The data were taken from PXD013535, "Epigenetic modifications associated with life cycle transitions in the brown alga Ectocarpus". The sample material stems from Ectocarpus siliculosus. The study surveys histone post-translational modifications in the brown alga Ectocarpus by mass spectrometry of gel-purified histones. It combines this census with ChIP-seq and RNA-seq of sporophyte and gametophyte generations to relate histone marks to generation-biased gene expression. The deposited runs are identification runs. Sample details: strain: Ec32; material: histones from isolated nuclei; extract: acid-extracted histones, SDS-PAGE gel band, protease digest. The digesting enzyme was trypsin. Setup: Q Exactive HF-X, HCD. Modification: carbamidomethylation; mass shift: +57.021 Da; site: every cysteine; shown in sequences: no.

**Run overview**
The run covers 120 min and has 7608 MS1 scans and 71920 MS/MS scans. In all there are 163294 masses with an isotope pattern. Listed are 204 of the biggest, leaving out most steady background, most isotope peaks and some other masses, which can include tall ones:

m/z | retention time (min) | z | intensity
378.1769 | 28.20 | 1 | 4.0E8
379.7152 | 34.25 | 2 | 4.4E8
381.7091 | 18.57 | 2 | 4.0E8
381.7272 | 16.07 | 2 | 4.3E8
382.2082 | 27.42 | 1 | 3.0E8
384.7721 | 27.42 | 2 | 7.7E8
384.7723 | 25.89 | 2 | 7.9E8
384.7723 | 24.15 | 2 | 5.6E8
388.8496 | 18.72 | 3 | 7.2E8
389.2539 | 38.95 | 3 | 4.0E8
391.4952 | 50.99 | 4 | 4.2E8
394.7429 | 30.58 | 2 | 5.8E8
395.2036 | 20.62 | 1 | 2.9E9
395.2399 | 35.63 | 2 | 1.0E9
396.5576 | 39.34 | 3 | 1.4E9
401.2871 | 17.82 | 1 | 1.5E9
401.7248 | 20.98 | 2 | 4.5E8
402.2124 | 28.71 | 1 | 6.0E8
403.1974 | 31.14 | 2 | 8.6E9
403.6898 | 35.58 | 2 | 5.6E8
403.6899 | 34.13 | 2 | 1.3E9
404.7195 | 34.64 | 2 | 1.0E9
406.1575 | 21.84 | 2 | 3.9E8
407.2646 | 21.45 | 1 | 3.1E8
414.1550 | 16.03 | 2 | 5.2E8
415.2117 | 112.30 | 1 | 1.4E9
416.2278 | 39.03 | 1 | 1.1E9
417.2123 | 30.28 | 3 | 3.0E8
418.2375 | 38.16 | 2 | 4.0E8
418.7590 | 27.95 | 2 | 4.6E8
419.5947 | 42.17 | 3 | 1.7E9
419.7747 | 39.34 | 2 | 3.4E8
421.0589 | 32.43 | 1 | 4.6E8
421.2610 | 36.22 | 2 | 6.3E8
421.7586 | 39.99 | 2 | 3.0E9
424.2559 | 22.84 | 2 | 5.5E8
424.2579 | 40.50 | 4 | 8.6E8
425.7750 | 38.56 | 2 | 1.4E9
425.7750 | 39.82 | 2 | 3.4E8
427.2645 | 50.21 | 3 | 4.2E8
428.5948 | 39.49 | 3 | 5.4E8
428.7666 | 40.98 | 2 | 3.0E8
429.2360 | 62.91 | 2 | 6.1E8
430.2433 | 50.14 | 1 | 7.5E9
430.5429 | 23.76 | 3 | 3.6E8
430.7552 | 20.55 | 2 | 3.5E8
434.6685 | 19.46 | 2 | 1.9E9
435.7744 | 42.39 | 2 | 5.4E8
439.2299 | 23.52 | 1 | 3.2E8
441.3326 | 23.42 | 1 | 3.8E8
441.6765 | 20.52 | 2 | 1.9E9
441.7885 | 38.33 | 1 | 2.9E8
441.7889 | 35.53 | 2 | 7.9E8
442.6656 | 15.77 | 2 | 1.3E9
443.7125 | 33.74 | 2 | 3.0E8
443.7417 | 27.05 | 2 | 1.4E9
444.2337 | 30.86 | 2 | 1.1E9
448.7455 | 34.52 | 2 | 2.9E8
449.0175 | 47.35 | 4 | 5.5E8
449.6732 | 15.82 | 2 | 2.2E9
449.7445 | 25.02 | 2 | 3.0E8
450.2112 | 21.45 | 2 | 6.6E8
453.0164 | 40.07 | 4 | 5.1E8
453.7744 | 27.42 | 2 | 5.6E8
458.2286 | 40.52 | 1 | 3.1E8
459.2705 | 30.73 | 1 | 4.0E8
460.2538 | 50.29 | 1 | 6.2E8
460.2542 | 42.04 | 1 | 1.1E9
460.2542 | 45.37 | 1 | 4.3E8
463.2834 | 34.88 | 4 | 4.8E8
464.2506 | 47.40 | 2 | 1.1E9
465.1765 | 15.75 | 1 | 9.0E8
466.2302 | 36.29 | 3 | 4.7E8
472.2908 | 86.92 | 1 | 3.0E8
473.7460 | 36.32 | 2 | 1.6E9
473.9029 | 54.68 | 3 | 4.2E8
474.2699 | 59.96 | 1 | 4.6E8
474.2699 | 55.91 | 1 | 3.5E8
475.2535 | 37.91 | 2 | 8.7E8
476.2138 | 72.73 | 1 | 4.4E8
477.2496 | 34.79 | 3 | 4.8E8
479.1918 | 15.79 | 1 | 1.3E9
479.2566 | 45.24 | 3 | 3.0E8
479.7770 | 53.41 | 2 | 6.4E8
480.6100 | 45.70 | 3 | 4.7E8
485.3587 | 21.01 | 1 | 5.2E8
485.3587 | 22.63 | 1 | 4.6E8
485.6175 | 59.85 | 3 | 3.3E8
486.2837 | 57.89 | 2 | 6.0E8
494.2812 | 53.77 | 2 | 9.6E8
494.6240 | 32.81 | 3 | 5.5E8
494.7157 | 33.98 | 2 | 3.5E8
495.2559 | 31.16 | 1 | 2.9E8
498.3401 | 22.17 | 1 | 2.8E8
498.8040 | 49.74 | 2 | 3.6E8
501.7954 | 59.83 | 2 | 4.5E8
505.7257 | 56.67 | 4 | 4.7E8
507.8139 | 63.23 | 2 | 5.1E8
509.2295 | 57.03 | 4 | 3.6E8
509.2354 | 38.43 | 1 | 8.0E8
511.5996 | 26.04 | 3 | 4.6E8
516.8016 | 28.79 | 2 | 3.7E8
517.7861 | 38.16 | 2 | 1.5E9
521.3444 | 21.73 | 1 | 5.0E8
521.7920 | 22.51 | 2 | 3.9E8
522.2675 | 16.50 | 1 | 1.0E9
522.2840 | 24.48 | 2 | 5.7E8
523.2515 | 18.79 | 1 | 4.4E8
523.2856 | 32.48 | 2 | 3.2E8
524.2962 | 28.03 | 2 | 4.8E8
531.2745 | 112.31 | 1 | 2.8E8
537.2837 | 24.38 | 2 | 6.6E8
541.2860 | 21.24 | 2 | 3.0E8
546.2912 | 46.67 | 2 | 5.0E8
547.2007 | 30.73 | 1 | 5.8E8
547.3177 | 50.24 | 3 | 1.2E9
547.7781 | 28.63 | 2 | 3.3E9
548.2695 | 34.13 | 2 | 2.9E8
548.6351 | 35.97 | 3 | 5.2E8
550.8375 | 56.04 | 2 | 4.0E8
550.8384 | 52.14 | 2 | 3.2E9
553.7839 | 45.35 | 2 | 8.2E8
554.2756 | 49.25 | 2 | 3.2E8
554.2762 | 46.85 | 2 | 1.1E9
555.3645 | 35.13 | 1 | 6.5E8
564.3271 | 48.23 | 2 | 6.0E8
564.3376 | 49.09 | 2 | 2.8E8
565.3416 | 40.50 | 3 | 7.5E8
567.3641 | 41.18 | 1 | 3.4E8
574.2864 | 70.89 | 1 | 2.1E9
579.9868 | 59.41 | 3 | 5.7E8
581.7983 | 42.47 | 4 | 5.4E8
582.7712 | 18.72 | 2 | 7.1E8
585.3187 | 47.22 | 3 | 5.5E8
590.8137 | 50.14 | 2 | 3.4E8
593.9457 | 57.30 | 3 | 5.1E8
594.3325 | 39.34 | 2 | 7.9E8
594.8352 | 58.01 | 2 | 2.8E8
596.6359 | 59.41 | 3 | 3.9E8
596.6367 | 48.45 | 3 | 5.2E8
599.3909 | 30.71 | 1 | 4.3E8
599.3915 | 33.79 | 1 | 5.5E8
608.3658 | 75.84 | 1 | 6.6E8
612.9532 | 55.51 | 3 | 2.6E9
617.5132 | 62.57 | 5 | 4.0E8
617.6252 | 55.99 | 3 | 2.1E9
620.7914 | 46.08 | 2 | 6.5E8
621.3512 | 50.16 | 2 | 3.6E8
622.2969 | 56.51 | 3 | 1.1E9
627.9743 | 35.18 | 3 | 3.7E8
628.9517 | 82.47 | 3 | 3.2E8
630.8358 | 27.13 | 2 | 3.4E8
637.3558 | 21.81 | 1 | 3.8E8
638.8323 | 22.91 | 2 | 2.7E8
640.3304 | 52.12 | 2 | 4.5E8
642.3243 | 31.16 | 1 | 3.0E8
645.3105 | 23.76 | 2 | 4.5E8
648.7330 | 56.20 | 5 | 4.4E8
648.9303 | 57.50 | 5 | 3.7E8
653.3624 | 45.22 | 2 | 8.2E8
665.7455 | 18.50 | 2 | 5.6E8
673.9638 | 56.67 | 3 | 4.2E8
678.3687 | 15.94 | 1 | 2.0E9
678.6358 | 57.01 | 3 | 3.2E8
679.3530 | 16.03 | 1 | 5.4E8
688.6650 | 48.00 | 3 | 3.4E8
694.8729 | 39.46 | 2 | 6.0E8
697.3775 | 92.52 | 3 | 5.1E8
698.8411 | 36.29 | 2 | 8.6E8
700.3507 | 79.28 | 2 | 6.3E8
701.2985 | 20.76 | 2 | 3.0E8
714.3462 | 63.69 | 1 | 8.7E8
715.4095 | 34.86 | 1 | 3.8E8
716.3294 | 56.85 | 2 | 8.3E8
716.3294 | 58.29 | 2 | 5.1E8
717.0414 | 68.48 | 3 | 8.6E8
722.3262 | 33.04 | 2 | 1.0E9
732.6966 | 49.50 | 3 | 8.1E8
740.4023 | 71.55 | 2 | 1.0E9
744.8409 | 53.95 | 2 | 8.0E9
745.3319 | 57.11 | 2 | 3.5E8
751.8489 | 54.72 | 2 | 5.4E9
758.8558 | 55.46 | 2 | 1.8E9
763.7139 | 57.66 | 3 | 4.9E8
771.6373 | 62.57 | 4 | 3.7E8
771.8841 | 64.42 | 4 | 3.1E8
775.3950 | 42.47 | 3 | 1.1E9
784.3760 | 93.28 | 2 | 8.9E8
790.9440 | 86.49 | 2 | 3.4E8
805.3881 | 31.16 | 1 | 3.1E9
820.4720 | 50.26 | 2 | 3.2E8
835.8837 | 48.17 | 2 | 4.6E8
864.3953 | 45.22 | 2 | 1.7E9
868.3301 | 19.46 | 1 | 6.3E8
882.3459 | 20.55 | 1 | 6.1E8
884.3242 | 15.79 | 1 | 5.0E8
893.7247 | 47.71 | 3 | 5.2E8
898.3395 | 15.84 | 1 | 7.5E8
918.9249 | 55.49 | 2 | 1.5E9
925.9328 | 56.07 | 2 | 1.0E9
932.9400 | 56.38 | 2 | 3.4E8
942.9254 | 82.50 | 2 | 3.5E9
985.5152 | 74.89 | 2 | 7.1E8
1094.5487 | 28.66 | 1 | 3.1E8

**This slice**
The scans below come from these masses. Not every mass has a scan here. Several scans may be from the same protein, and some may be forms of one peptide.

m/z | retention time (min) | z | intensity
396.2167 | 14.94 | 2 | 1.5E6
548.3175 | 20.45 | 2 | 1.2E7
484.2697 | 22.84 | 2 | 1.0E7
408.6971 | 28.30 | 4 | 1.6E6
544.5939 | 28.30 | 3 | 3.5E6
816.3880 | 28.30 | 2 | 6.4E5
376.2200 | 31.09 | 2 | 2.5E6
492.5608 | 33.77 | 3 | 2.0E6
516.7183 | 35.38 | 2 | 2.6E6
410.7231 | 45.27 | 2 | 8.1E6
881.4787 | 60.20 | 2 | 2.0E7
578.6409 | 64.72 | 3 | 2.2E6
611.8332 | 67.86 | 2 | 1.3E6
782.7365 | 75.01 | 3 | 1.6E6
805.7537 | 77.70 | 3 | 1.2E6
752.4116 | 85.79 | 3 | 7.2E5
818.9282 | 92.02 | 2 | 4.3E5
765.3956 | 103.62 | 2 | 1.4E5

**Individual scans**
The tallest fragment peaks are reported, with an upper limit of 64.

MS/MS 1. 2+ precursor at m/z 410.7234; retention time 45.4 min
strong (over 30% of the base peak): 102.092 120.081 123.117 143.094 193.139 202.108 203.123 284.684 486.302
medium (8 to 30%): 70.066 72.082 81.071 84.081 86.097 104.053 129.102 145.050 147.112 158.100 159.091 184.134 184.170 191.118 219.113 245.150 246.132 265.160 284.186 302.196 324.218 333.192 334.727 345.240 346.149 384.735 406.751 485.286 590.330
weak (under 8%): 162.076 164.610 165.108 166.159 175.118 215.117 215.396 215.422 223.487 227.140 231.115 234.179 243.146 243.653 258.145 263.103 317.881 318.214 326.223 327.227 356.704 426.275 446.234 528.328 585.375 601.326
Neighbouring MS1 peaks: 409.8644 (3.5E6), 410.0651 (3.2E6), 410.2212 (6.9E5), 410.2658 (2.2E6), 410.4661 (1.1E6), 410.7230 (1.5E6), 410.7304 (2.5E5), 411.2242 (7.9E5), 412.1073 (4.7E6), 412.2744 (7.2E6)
What it could be: unknown

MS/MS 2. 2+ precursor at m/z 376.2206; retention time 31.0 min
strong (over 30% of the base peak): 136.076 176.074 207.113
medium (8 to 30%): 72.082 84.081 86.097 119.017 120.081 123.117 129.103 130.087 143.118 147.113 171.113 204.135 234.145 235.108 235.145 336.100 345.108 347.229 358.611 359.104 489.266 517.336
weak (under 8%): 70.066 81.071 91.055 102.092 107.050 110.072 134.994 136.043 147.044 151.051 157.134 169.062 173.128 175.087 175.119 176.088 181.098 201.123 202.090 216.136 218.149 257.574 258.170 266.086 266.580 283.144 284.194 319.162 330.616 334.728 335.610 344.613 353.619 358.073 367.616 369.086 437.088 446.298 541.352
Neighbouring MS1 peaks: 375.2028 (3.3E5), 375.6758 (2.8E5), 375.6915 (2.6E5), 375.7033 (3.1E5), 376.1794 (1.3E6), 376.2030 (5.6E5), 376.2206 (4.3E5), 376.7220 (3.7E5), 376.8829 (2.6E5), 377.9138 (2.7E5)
What it could be:
- AYAVLSK [0.99]
Source protein: Monooxygenase, FAD-binding (Esi_0037_0080, D8LLN1)
Peak assignments: 147.113 = y1, 234.145 = y2, 347.229 = y3, 446.298 = y4, 517.336 = y5, 235.108 = b2, 129.103 = y1-H2O, 130.087 = y1-NH3, 216.136 = y2-H2O, 207.113 = a2, 72.082 = imm. V, 84.081 = imm. K-NH3, 86.097 = imm. L/I, 136.076 = imm. Y

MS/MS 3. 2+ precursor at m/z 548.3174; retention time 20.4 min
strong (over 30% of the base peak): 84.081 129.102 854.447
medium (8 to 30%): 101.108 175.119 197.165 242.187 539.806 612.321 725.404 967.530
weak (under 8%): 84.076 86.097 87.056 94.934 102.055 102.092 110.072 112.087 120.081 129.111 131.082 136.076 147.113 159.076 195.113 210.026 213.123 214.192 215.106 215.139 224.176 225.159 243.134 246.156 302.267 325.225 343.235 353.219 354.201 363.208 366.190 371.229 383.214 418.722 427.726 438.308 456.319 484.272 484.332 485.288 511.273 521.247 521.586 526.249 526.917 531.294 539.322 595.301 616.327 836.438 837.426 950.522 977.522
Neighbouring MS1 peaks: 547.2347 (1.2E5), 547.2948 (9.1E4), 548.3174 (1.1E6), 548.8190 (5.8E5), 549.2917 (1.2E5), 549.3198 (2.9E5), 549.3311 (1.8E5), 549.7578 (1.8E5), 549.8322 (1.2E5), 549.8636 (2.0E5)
What it could be:
- KIEITQHAR [0.99]
Source protein: 60S ribosomal protein L37a (Esi_0185_0028, D7FP42)
Peak assignments: 175.119 = y1, 246.156 = y2, 383.214 = y3, 511.273 = y4, 612.321 = y5, 725.404 = y6, 363.208 = y6²⁺, 854.447 = y7, 427.726 = y7²⁺, 967.530 = y8, 484.272 = y8²⁺, 242.187 = b2, 371.229 = b3, 366.190 = y3-NH3, 595.301 = y5-NH3, 836.438 = y7-H2O, 837.426 = y7-NH3, 418.722 = y7-H2O²⁺, 224.176 = b2-H2O, 225.159 = b2-NH3, 353.219 = b3-H2O, 354.201 = b3-NH3, 101.108 = a1, 214.192 = a2, 343.235 = a3, 539.806 = parent-NH3²⁺, 215.139 = int IT, 243.134 = int IE, 84.081 = imm. K-NH3, 86.097 = imm. L/I, 102.055 = imm. E, 110.072 = imm. H, 112.087 = imm. R-NH3

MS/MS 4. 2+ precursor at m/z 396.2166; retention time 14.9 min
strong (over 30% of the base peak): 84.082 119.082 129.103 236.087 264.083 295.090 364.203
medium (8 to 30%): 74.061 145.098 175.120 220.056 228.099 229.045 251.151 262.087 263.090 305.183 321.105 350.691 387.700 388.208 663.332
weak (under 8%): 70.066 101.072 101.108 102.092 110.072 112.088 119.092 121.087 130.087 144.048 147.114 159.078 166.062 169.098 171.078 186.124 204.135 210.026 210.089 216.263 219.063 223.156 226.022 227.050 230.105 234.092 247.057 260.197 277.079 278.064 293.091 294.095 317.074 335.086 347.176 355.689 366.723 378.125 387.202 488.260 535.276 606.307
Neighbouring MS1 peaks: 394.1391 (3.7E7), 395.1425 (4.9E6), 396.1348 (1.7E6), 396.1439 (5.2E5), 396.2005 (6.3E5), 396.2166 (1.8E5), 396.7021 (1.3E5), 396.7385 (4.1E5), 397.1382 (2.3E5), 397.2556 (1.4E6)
What it could be:
- KGATETGK [0.90]
Source protein: 60S ribosomal protein L37a (Esi_0185_0028, D7FP42)
Peak assignments: 147.114 = y1, 204.135 = y2, 305.183 = y3, 535.276 = y5, 606.307 = y6, 663.332 = y7, 186.124 = b2, 129.103 = y1-H2O, 130.087 = y1-NH3, 169.098 = b2-NH3, 101.108 = a1, 387.700 = parent-NH3²⁺, 74.061 = imm. T, 84.082 = imm. K-NH3

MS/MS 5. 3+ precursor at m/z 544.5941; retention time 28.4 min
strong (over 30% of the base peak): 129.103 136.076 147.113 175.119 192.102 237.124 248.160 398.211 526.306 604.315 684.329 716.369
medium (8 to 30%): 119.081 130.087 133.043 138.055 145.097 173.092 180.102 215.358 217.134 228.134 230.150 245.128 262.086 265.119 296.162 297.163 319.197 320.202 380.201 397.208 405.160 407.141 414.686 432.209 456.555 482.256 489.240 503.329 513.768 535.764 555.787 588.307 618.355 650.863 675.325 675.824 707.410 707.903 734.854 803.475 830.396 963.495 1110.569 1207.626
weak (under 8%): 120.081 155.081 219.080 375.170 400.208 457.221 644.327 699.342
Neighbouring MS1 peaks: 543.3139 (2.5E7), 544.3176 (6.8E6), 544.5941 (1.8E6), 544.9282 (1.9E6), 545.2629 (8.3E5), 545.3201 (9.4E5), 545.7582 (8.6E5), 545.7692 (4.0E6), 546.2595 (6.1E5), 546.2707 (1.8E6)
What it could be:
- YTCPFCGKDTVKR [0.99]
Source protein: 60S ribosomal protein L37a (Esi_0185_0028, D7FP42)
Peak assignments: 175.119 = y1, 503.329 = y4, 618.355 = y5, 803.475 = y7, 963.495 = y8, 482.256 = y8²⁺, 1110.569 = y9, 555.787 = y9²⁺, 1207.626 = y10, 604.315 = y10²⁺, 684.329 = y11²⁺, 456.555 = y11³⁺, 734.854 = y12²⁺, 265.119 = b2, 675.325 = y11-H2O²⁺, 675.824 = y11-NH3²⁺, 407.141 = b3-H2O, 237.124 = a2, 405.160 = int CPF, 120.081 = imm. F, 133.043 = imm. C(cam), 136.076 = imm. Y

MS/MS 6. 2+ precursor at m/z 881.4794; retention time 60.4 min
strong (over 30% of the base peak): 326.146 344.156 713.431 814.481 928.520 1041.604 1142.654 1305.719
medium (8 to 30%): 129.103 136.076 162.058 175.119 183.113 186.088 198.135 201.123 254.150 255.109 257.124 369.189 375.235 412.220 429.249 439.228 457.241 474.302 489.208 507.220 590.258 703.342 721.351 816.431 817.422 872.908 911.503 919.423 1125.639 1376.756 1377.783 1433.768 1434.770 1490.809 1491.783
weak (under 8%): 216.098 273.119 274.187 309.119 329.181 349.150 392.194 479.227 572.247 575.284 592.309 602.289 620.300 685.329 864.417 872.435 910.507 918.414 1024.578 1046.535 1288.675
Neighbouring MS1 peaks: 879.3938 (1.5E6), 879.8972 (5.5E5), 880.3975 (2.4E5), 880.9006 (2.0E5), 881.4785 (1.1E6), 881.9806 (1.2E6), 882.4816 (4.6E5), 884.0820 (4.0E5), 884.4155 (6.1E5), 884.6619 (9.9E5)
What it could be:
- ISAGGAYTLNTPAAVTVR [0.99]
Source protein: 60S ribosomal protein L37a (Esi_0185_0028, D7FP42)
Peak assignments: 175.119 = y1, 274.187 = y2, 375.235 = y3, 474.302 = y4, 713.431 = y7, 814.481 = y8, 928.520 = y9, 1041.604 = y10, 1142.654 = y11, 1305.719 = y12, 1376.756 = y13, 1433.768 = y14, 1490.809 = y15, 201.123 = b2, 329.181 = b4, 457.241 = b6, 620.300 = b7, 721.351 = b8, 910.507 = y9-H2O, 911.503 = y9-NH3, 1024.578 = y10-NH3, 1125.639 = y11-NH3, 183.113 = b2-H2O, 254.150 = b3-H2O, 439.228 = b6-H2O, 602.289 = b7-H2O, 703.342 = b8-H2O, 816.431 = b9-H2O, 429.249 = a6, 592.309 = a7, 186.088 = int AGG, 216.098 = int NT, 257.124 = int AGGA, 273.119 = int SAGG, 349.150 = int GGAY, 136.076 = imm. Y, 1434.770 = y14 isotope

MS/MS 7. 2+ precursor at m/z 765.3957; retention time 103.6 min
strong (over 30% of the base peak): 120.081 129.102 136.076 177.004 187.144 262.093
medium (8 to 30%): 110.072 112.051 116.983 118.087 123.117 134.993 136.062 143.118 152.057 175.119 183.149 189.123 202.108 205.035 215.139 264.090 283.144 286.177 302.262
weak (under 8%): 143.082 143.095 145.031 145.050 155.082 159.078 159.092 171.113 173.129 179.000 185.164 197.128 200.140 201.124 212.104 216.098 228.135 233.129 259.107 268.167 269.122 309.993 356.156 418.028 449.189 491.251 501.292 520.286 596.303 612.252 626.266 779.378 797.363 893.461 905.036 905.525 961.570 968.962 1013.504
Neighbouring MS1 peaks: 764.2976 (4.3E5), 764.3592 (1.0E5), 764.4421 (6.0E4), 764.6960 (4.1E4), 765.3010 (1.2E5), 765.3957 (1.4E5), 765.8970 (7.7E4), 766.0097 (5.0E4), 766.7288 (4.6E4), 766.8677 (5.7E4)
What it could be:
- TLASTAFSLFSSGAAV [0.90]
Source protein: Monooxygenase, FAD-binding (Esi_0037_0080, D8LLN1)
Peak assignments: 118.087 = y1, 189.123 = y2, 491.251 = y6, 215.139 = b2, 286.177 = b3, 171.113 = y2-H2O, 197.128 = b2-H2O, 268.167 = b3-H2O, 187.144 = a2, 216.098 = int SGA, 120.081 = imm. F

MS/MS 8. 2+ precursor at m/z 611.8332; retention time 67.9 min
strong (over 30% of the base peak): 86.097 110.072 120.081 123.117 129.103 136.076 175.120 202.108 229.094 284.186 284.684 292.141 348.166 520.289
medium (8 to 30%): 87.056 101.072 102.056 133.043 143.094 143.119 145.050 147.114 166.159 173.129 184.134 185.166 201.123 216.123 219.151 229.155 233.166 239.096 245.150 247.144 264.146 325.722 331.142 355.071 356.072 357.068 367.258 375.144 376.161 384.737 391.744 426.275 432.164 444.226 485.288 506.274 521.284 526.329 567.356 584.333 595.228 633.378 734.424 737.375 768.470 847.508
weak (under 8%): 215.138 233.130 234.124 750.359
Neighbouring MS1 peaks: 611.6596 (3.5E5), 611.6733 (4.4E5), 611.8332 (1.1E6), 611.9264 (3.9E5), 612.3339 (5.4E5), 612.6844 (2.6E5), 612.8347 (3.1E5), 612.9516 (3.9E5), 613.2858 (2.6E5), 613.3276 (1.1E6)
What it could be:
- GGNFITLPGHPL [0.99]
Source protein: Monooxygenase, FAD-binding (Esi_0037_0080, D8LLN1)
Peak assignments: 229.155 = y2, 520.289 = y5, 633.378 = y6, 734.424 = y7, 847.508 = y8, 229.094 = b3, 376.161 = b4, 87.056 = a2, 348.166 = a4, 292.141 = int PGH, 86.097 = imm. L/I, 110.072 = imm. H, 120.081 = imm. F

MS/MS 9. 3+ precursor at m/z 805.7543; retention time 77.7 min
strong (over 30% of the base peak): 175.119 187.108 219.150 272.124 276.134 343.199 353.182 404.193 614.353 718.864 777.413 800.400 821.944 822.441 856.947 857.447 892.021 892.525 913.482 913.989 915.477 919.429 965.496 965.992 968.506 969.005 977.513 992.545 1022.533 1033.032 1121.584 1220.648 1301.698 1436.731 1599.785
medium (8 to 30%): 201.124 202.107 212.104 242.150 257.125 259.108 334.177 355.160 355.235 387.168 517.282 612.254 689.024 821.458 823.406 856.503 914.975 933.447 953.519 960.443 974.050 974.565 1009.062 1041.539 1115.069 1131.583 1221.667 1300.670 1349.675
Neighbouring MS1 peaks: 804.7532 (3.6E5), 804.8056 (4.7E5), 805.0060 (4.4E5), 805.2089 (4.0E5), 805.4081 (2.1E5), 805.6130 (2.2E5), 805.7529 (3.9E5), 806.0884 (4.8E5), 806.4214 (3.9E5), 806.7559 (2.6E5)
What it could be:
- SVFQQLLYSEVESKYPEQIK [0.99]
Source protein: Monooxygenase, FAD-binding (Esi_0037_0080, D8LLN1)
Peak assignments: 614.353 = y5, 777.413 = y6, 992.545 = y8, 1121.584 = y9, 1220.648 = y10, 1349.675 = y11, 1436.731 = y12, 718.864 = y12²⁺, 1599.785 = y13, 800.400 = y13²⁺, 856.947 = y14²⁺, 913.482 = y15²⁺, 977.513 = y16²⁺, 1041.539 = y17²⁺, 1115.069 = y18²⁺, 187.108 = b2, 334.177 = b3, 968.506 = y16-H2O²⁺, 969.005 = y16-NH3²⁺, 1033.032 = y17-NH3²⁺, 355.160 = int PEQ, 355.235 = int QLL, 404.193 = int FQQ, 857.447 = y14²⁺ isotope, 913.989 = y15²⁺ isotope

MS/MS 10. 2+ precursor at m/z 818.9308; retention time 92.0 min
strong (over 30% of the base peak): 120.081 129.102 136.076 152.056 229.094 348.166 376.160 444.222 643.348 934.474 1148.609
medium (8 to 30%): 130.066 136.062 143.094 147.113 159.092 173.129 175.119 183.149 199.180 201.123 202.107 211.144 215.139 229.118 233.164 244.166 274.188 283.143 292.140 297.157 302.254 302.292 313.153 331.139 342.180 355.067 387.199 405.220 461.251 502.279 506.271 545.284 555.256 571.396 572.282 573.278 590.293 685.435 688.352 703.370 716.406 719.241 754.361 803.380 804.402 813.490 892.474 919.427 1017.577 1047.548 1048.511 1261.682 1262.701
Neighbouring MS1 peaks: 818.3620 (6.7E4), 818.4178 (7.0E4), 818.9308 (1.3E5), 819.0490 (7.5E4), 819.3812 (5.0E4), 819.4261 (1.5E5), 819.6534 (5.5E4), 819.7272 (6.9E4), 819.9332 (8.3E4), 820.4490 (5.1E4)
Relative to scan 8, this peptide measures about 414.20 Da heavier. Shared peaks include that scan's b3 and b4. Moved by the same mass: scan 8's y2 to 643.348 (y5 here), y5 to 934.474 (y8 here), y7 to 1148.609 (y10 here), y8 to 1261.682 (y11 here).
What it could be:
- GGNFITLPGHPLWDL [0.80]
- another sequence or form [0.20]
Source protein: Monooxygenase, FAD-binding (Esi_0037_0080, D8LLN1), if the peptide is right
Peak assignments: 643.348 = y5, 934.474 = y8, 1047.548 = y9, 1148.609 = y10, 1261.682 = y11, 229.094 = b3, 376.160 = b4, 590.293 = b6, 703.370 = b7, 229.118 = y2-H2O, 572.282 = b6-H2O, 573.278 = b6-NH3, 348.166 = a4, 292.140 = int PGH, 405.220 = int LPGH, 502.279 = int PGHPL, 688.352 = int PGHPLW, 120.081 = imm. F, 159.092 = imm. W

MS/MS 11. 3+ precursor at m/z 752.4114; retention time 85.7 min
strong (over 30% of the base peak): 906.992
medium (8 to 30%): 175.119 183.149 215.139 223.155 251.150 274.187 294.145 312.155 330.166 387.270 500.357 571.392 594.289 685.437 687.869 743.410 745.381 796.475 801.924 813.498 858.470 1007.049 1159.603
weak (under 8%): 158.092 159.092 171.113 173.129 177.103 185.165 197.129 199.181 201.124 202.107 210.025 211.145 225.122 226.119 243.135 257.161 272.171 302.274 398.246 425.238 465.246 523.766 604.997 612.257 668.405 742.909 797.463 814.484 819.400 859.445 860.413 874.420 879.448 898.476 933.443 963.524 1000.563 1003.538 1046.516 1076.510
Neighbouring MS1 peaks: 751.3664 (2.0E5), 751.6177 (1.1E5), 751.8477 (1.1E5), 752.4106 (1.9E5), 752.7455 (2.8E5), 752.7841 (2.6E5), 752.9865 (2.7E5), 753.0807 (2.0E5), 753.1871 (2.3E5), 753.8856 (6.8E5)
What it could be:
- ELSLPIIDNTRPTAYWLPR [0.99]
Source protein: Monooxygenase, FAD-binding (Esi_0037_0080, D8LLN1)
Peak assignments: 175.119 = y1, 272.171 = y2, 1003.538 = y8, 687.869 = y11²⁺, 745.381 = y12²⁺, 801.924 = y13²⁺, 858.470 = y14²⁺, 906.992 = y15²⁺, 1007.049 = y17²⁺, 243.135 = b2, 330.166 = b3, 158.092 = y1-NH3, 898.476 = y15-NH3²⁺, 225.122 = b2-H2O, 312.155 = b3-H2O, 425.238 = b4-H2O, 215.139 = a2, 173.129 = int LS-CO, 183.149 = int LP-CO, 201.124 = int LS, 211.145 = int LP, 159.092 = imm. W

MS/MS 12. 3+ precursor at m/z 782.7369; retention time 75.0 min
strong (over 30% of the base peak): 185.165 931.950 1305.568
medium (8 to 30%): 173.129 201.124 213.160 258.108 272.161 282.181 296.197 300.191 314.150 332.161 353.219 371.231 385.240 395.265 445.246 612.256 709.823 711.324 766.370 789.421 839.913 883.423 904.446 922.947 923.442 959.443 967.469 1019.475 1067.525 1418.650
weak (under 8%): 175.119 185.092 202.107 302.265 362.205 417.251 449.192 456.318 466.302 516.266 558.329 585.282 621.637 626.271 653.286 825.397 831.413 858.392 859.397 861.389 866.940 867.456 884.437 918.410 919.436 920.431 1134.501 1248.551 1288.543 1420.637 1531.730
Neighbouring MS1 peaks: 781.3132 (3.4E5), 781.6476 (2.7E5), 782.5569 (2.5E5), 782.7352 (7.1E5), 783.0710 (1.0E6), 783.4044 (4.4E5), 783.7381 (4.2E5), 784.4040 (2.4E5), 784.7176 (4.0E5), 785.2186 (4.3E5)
What it could be:
- VLSLAPSFLLGNDDDARAESQK [0.99]
Source protein: Monooxygenase, FAD-binding (Esi_0037_0080, D8LLN1)
Peak assignments: 362.205 = y3, 789.421 = y7, 904.446 = y8, 1019.475 = y9, 1134.501 = y10, 1248.551 = y11, 1305.568 = y12, 653.286 = y12²⁺, 1418.650 = y13, 709.823 = y13²⁺, 1531.730 = y14, 766.370 = y14²⁺, 839.913 = y15²⁺, 883.423 = y16²⁺, 931.950 = y17²⁺, 967.469 = y18²⁺, 1067.525 = y20²⁺, 213.160 = b2, 300.191 = b3, 1288.543 = y12-NH3, 922.947 = y17-H2O²⁺, 923.442 = y17-NH3²⁺, 282.181 = b3-H2O, 395.265 = b4-H2O, 466.302 = b5-H2O, 884.437 = b17-NH3²⁺, 185.165 = a2, 173.129 = int LS-CO, 185.092 = int PS, 201.124 = int LS, 272.161 = int SLA, 314.150 = int PSF-H2O, 332.161 = int PSF, 445.246 = int PSFL, 558.329 = int PSFLL

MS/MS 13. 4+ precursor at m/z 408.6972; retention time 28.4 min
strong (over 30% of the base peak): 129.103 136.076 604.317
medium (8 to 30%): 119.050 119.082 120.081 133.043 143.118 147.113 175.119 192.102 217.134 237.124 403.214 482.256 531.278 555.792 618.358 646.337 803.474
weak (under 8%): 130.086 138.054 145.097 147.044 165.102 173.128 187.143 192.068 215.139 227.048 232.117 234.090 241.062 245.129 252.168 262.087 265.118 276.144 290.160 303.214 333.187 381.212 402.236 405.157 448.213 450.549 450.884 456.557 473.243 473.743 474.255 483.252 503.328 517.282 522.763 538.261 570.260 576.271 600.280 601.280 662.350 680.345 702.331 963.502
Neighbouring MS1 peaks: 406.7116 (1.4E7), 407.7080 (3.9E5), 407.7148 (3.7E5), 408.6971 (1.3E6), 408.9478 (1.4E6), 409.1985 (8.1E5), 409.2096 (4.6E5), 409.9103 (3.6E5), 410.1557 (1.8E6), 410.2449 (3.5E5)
The same neutral mass as scan 5, at another charge and at about the same time. The peaks in common include scan 5's y4, y5, y7, y8, y8²⁺, y9²⁺, y10²⁺ and y11³⁺.
What it could be:
- YTCPFCGKDTVKR [0.99]
Source protein: 60S ribosomal protein L37a (Esi_0185_0028, D7FP42)
Peak assignments: 175.119 = y1, 303.214 = y2, 503.328 = y4, 252.168 = y4²⁺, 618.358 = y5, 803.474 = y7, 402.236 = y7²⁺, 963.502 = y8, 482.256 = y8²⁺, 555.792 = y9²⁺, 604.317 = y10²⁺, 403.214 = y10³⁺, 456.557 = y11³⁺, 265.118 = b2, 473.743 = y8-NH3²⁺, 237.124 = a2, 217.134 = int PF-CO, 234.090 = int TC-CO, 245.129 = int PF, 262.087 = int TC, 405.157 = int CPF, 120.081 = imm. F, 133.043 = imm. C(cam), 136.076 = imm. Y

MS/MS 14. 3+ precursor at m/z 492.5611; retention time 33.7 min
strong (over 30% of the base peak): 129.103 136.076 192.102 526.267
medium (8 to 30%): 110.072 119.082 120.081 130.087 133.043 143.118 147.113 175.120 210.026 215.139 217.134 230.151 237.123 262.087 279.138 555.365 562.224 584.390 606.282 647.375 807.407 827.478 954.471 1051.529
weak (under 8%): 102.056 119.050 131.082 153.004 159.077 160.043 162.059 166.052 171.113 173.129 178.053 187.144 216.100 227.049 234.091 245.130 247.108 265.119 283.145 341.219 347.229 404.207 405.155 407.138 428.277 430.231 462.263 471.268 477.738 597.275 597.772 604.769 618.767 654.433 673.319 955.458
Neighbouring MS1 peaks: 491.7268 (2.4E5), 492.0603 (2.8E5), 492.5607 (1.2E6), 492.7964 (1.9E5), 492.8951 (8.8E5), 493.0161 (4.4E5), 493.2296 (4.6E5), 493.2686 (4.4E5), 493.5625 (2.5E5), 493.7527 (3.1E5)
Relative to scan 13, the neutral mass is about 156.10 Da lighter. The peaks in common include that scan's b2. Shifted by that mass, divided by the ion's charge: that scan's y2 to 147.113 (y1 here), y4 to 347.229 (y3 here), y7 to 647.375 (y6 here), y8 to 807.407 (y7 here), y8²⁺ to 404.207 (y7²⁺ here).
What it could be:
- YTCPFCGKDTVK [0.99]
Source protein: 60S ribosomal protein L37a (Esi_0185_0028, D7FP42)
Peak assignments: 147.113 = y1, 347.229 = y3, 647.375 = y6, 807.407 = y7, 404.207 = y7²⁺, 954.471 = y8, 477.738 = y8²⁺, 1051.529 = y9, 526.267 = y9²⁺, 606.282 = y10²⁺, 265.119 = b2, 129.103 = y1-H2O, 130.087 = y1-NH3, 597.275 = y10-H2O²⁺, 597.772 = y10-NH3²⁺, 247.108 = b2-H2O, 407.138 = b3-H2O, 237.123 = a2, 217.134 = int PF-CO, 234.091 = int TC-CO, 245.130 = int PF, 262.087 = int TC, 120.081 = imm. F, 133.043 = imm. C(cam), 136.076 = imm. Y

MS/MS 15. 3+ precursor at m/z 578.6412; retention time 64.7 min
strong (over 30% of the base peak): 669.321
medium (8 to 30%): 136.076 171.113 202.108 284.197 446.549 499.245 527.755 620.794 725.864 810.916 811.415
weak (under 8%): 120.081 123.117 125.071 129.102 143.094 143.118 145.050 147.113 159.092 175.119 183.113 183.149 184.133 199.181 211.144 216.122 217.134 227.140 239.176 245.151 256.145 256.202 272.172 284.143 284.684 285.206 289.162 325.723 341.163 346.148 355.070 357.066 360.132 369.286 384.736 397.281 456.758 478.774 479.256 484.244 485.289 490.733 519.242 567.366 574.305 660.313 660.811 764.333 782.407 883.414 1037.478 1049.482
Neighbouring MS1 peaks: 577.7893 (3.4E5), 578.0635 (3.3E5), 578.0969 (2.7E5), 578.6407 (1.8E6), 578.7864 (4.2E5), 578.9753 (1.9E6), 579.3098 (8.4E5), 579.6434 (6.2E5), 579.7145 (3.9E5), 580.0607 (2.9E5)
What it could be:
- IGILPWGPPGGDRENR [0.99]
Source protein: Monooxygenase, FAD-binding (Esi_0037_0080, D8LLN1)
Peak assignments: 175.119 = y1, 289.162 = y2, 574.305 = y4, 499.245 = y9²⁺, 527.755 = y10²⁺, 620.794 = y11²⁺, 669.321 = y12²⁺, 725.864 = y13²⁺, 484.244 = y13³⁺, 782.407 = y14²⁺, 810.916 = y15²⁺, 171.113 = b2, 284.197 = b3, 397.281 = b4, 490.733 = y9-NH3²⁺, 1037.478 = y10-NH3, 519.242 = y10-NH3²⁺, 660.313 = y12-H2O²⁺, 660.811 = y12-NH3²⁺, 143.118 = a2, 256.202 = a3, 369.286 = a4, 183.149 = int LP-CO, 211.144 = int LP, 341.163 = int PWG, 159.092 = imm. W, 811.415 = y15²⁺ isotope

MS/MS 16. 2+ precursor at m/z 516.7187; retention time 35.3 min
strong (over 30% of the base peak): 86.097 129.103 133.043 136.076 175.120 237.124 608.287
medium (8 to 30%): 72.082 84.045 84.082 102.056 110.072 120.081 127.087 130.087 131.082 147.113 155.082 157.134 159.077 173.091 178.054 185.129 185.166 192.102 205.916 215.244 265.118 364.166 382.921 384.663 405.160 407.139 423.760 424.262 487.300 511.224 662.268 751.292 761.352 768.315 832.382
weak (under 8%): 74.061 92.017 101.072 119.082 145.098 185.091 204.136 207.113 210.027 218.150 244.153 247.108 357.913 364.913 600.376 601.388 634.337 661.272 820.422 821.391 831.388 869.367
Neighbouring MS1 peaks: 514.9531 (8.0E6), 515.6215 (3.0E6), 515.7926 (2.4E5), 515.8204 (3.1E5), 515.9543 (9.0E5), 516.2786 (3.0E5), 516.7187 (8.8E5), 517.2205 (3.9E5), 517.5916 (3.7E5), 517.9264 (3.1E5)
Against scan 14, the neutral mass is about 443.24 Da lighter. Recurring here: that scan's b2 and y1. Moved by the same mass, divided by the ion's charge: that scan's y6 to 204.136 (y2 here), y7 to 364.166 (y3 here), y9 to 608.287 (y5 here), y10²⁺ to 384.663 (y6²⁺ here).
What it could be:
- YTCPFCGK [0.99]
Source protein: 60S ribosomal protein L37a (Esi_0185_0028, D7FP42)
Peak assignments: 147.113 = y1, 204.136 = y2, 364.166 = y3, 608.287 = y5, 768.315 = y6, 384.663 = y6²⁺, 869.367 = y7, 265.118 = b2, 129.103 = y1-H2O, 130.087 = y1-NH3, 751.292 = y6-NH3, 247.108 = b2-H2O, 407.139 = b3-H2O, 237.124 = a2, 405.160 = int CPF, 74.061 = imm. T, 84.082 = imm. K-NH3, 120.081 = imm. F, 133.043 = imm. C(cam), 136.076 = imm. Y

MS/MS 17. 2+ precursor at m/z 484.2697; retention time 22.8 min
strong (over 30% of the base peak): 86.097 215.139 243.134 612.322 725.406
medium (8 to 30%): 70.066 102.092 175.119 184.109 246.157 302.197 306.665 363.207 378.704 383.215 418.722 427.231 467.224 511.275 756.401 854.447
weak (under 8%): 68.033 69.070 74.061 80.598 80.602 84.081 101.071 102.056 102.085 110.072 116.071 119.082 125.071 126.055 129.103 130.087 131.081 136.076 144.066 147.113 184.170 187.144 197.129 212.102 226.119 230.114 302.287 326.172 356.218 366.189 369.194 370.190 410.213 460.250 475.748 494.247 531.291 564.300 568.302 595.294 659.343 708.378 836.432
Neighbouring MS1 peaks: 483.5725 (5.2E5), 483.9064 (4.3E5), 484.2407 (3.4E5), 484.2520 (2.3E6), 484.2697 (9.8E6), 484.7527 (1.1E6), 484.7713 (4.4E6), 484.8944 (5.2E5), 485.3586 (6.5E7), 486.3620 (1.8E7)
Against scan 3, this peptide measures about 128.10 Da lighter. The peaks in common include that scan's y1, y2, y3, y4, y5, y6, y6²⁺ and y7. Moved by the same mass: that scan's b3 to 243.134 (b2 here).
What it could be:
- IEITQHAR [0.99]
Source protein: 60S ribosomal protein L37a (Esi_0185_0028, D7FP42)
Peak assignments: 175.119 = y1, 246.157 = y2, 383.215 = y3, 511.275 = y4, 612.322 = y5, 306.665 = y5²⁺, 725.406 = y6, 363.207 = y6²⁺, 854.447 = y7, 243.134 = b2, 356.218 = b3, 366.189 = y3-NH3, 494.247 = y4-NH3, 595.294 = y5-NH3, 708.378 = y6-NH3, 836.432 = y7-H2O, 418.722 = y7-H2O²⁺, 568.302 = b5-NH3, 215.139 = a2, 212.102 = int TQ-H2O, 230.114 = int TQ, 74.061 = imm. T, 86.097 = imm. L/I, 101.071 = imm. Q, 102.056 = imm. E, 110.072 = imm. H

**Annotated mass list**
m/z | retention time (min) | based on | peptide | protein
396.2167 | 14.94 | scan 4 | KGATETGK | 60S ribosomal protein L37a (D7FP42)
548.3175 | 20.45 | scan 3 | KIEITQHAR | 60S ribosomal protein L37a (D7FP42)
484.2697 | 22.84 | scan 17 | IEITQHAR | 60S ribosomal protein L37a (D7FP42)
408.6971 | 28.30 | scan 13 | YTCPFCGKDTVKR | 60S ribosomal protein L37a (D7FP42)
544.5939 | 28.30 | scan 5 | YTCPFCGKDTVKR | 60S ribosomal protein L37a (D7FP42)
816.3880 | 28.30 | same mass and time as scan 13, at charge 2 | YTCPFCGKDTVKR | 60S ribosomal protein L37a (D7FP42)
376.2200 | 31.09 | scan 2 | AYAVLSK | Monooxygenase, FAD-binding (D8LLN1)
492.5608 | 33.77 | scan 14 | YTCPFCGKDTVK | 60S ribosomal protein L37a (D7FP42)
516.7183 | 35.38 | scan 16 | YTCPFCGK | 60S ribosomal protein L37a (D7FP42)
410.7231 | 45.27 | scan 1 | not assigned | -
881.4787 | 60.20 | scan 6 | ISAGGAYTLNTPAAVTVR | 60S ribosomal protein L37a (D7FP42)
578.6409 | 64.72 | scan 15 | IGILPWGPPGGDRENR | Monooxygenase, FAD-binding (D8LLN1)
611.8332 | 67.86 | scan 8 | GGNFITLPGHPL | Monooxygenase, FAD-binding (D8LLN1)
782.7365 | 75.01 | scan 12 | VLSLAPSFLLGNDDDARAESQK | Monooxygenase, FAD-binding (D8LLN1)
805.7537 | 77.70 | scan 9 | SVFQQLLYSEVESKYPEQIK | Monooxygenase, FAD-binding (D8LLN1)
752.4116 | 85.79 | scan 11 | ELSLPIIDNTRPTAYWLPR | Monooxygenase, FAD-binding (D8LLN1)
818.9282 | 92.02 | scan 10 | GGNFITLPGHPLWDL (uncertain) | Monooxygenase, FAD-binding (D8LLN1), if the peptide is right
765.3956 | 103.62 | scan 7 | TLASTAFSLFSSGAAV | Monooxygenase, FAD-binding (D8LLN1)

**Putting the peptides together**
- Scans 2, 7, 8, 9, 11, 12 and 15: 7 peptides of Monooxygenase, FAD-binding (Esi_0037_0080, D8LLN1). These scans cover residues 100-138, 241-269, 279-294, 297-308 and 530-545 of its 545 residues. Scan 10 may belong here too.
- Scans 3, 4, 5, 6, 13, 14, 16 and 17: 7 peptides of 60S ribosomal protein L37a (Esi_0185_0028, D7FP42). These scans cover residues 28-49, 63-80 and 88-95 of its 95 residues.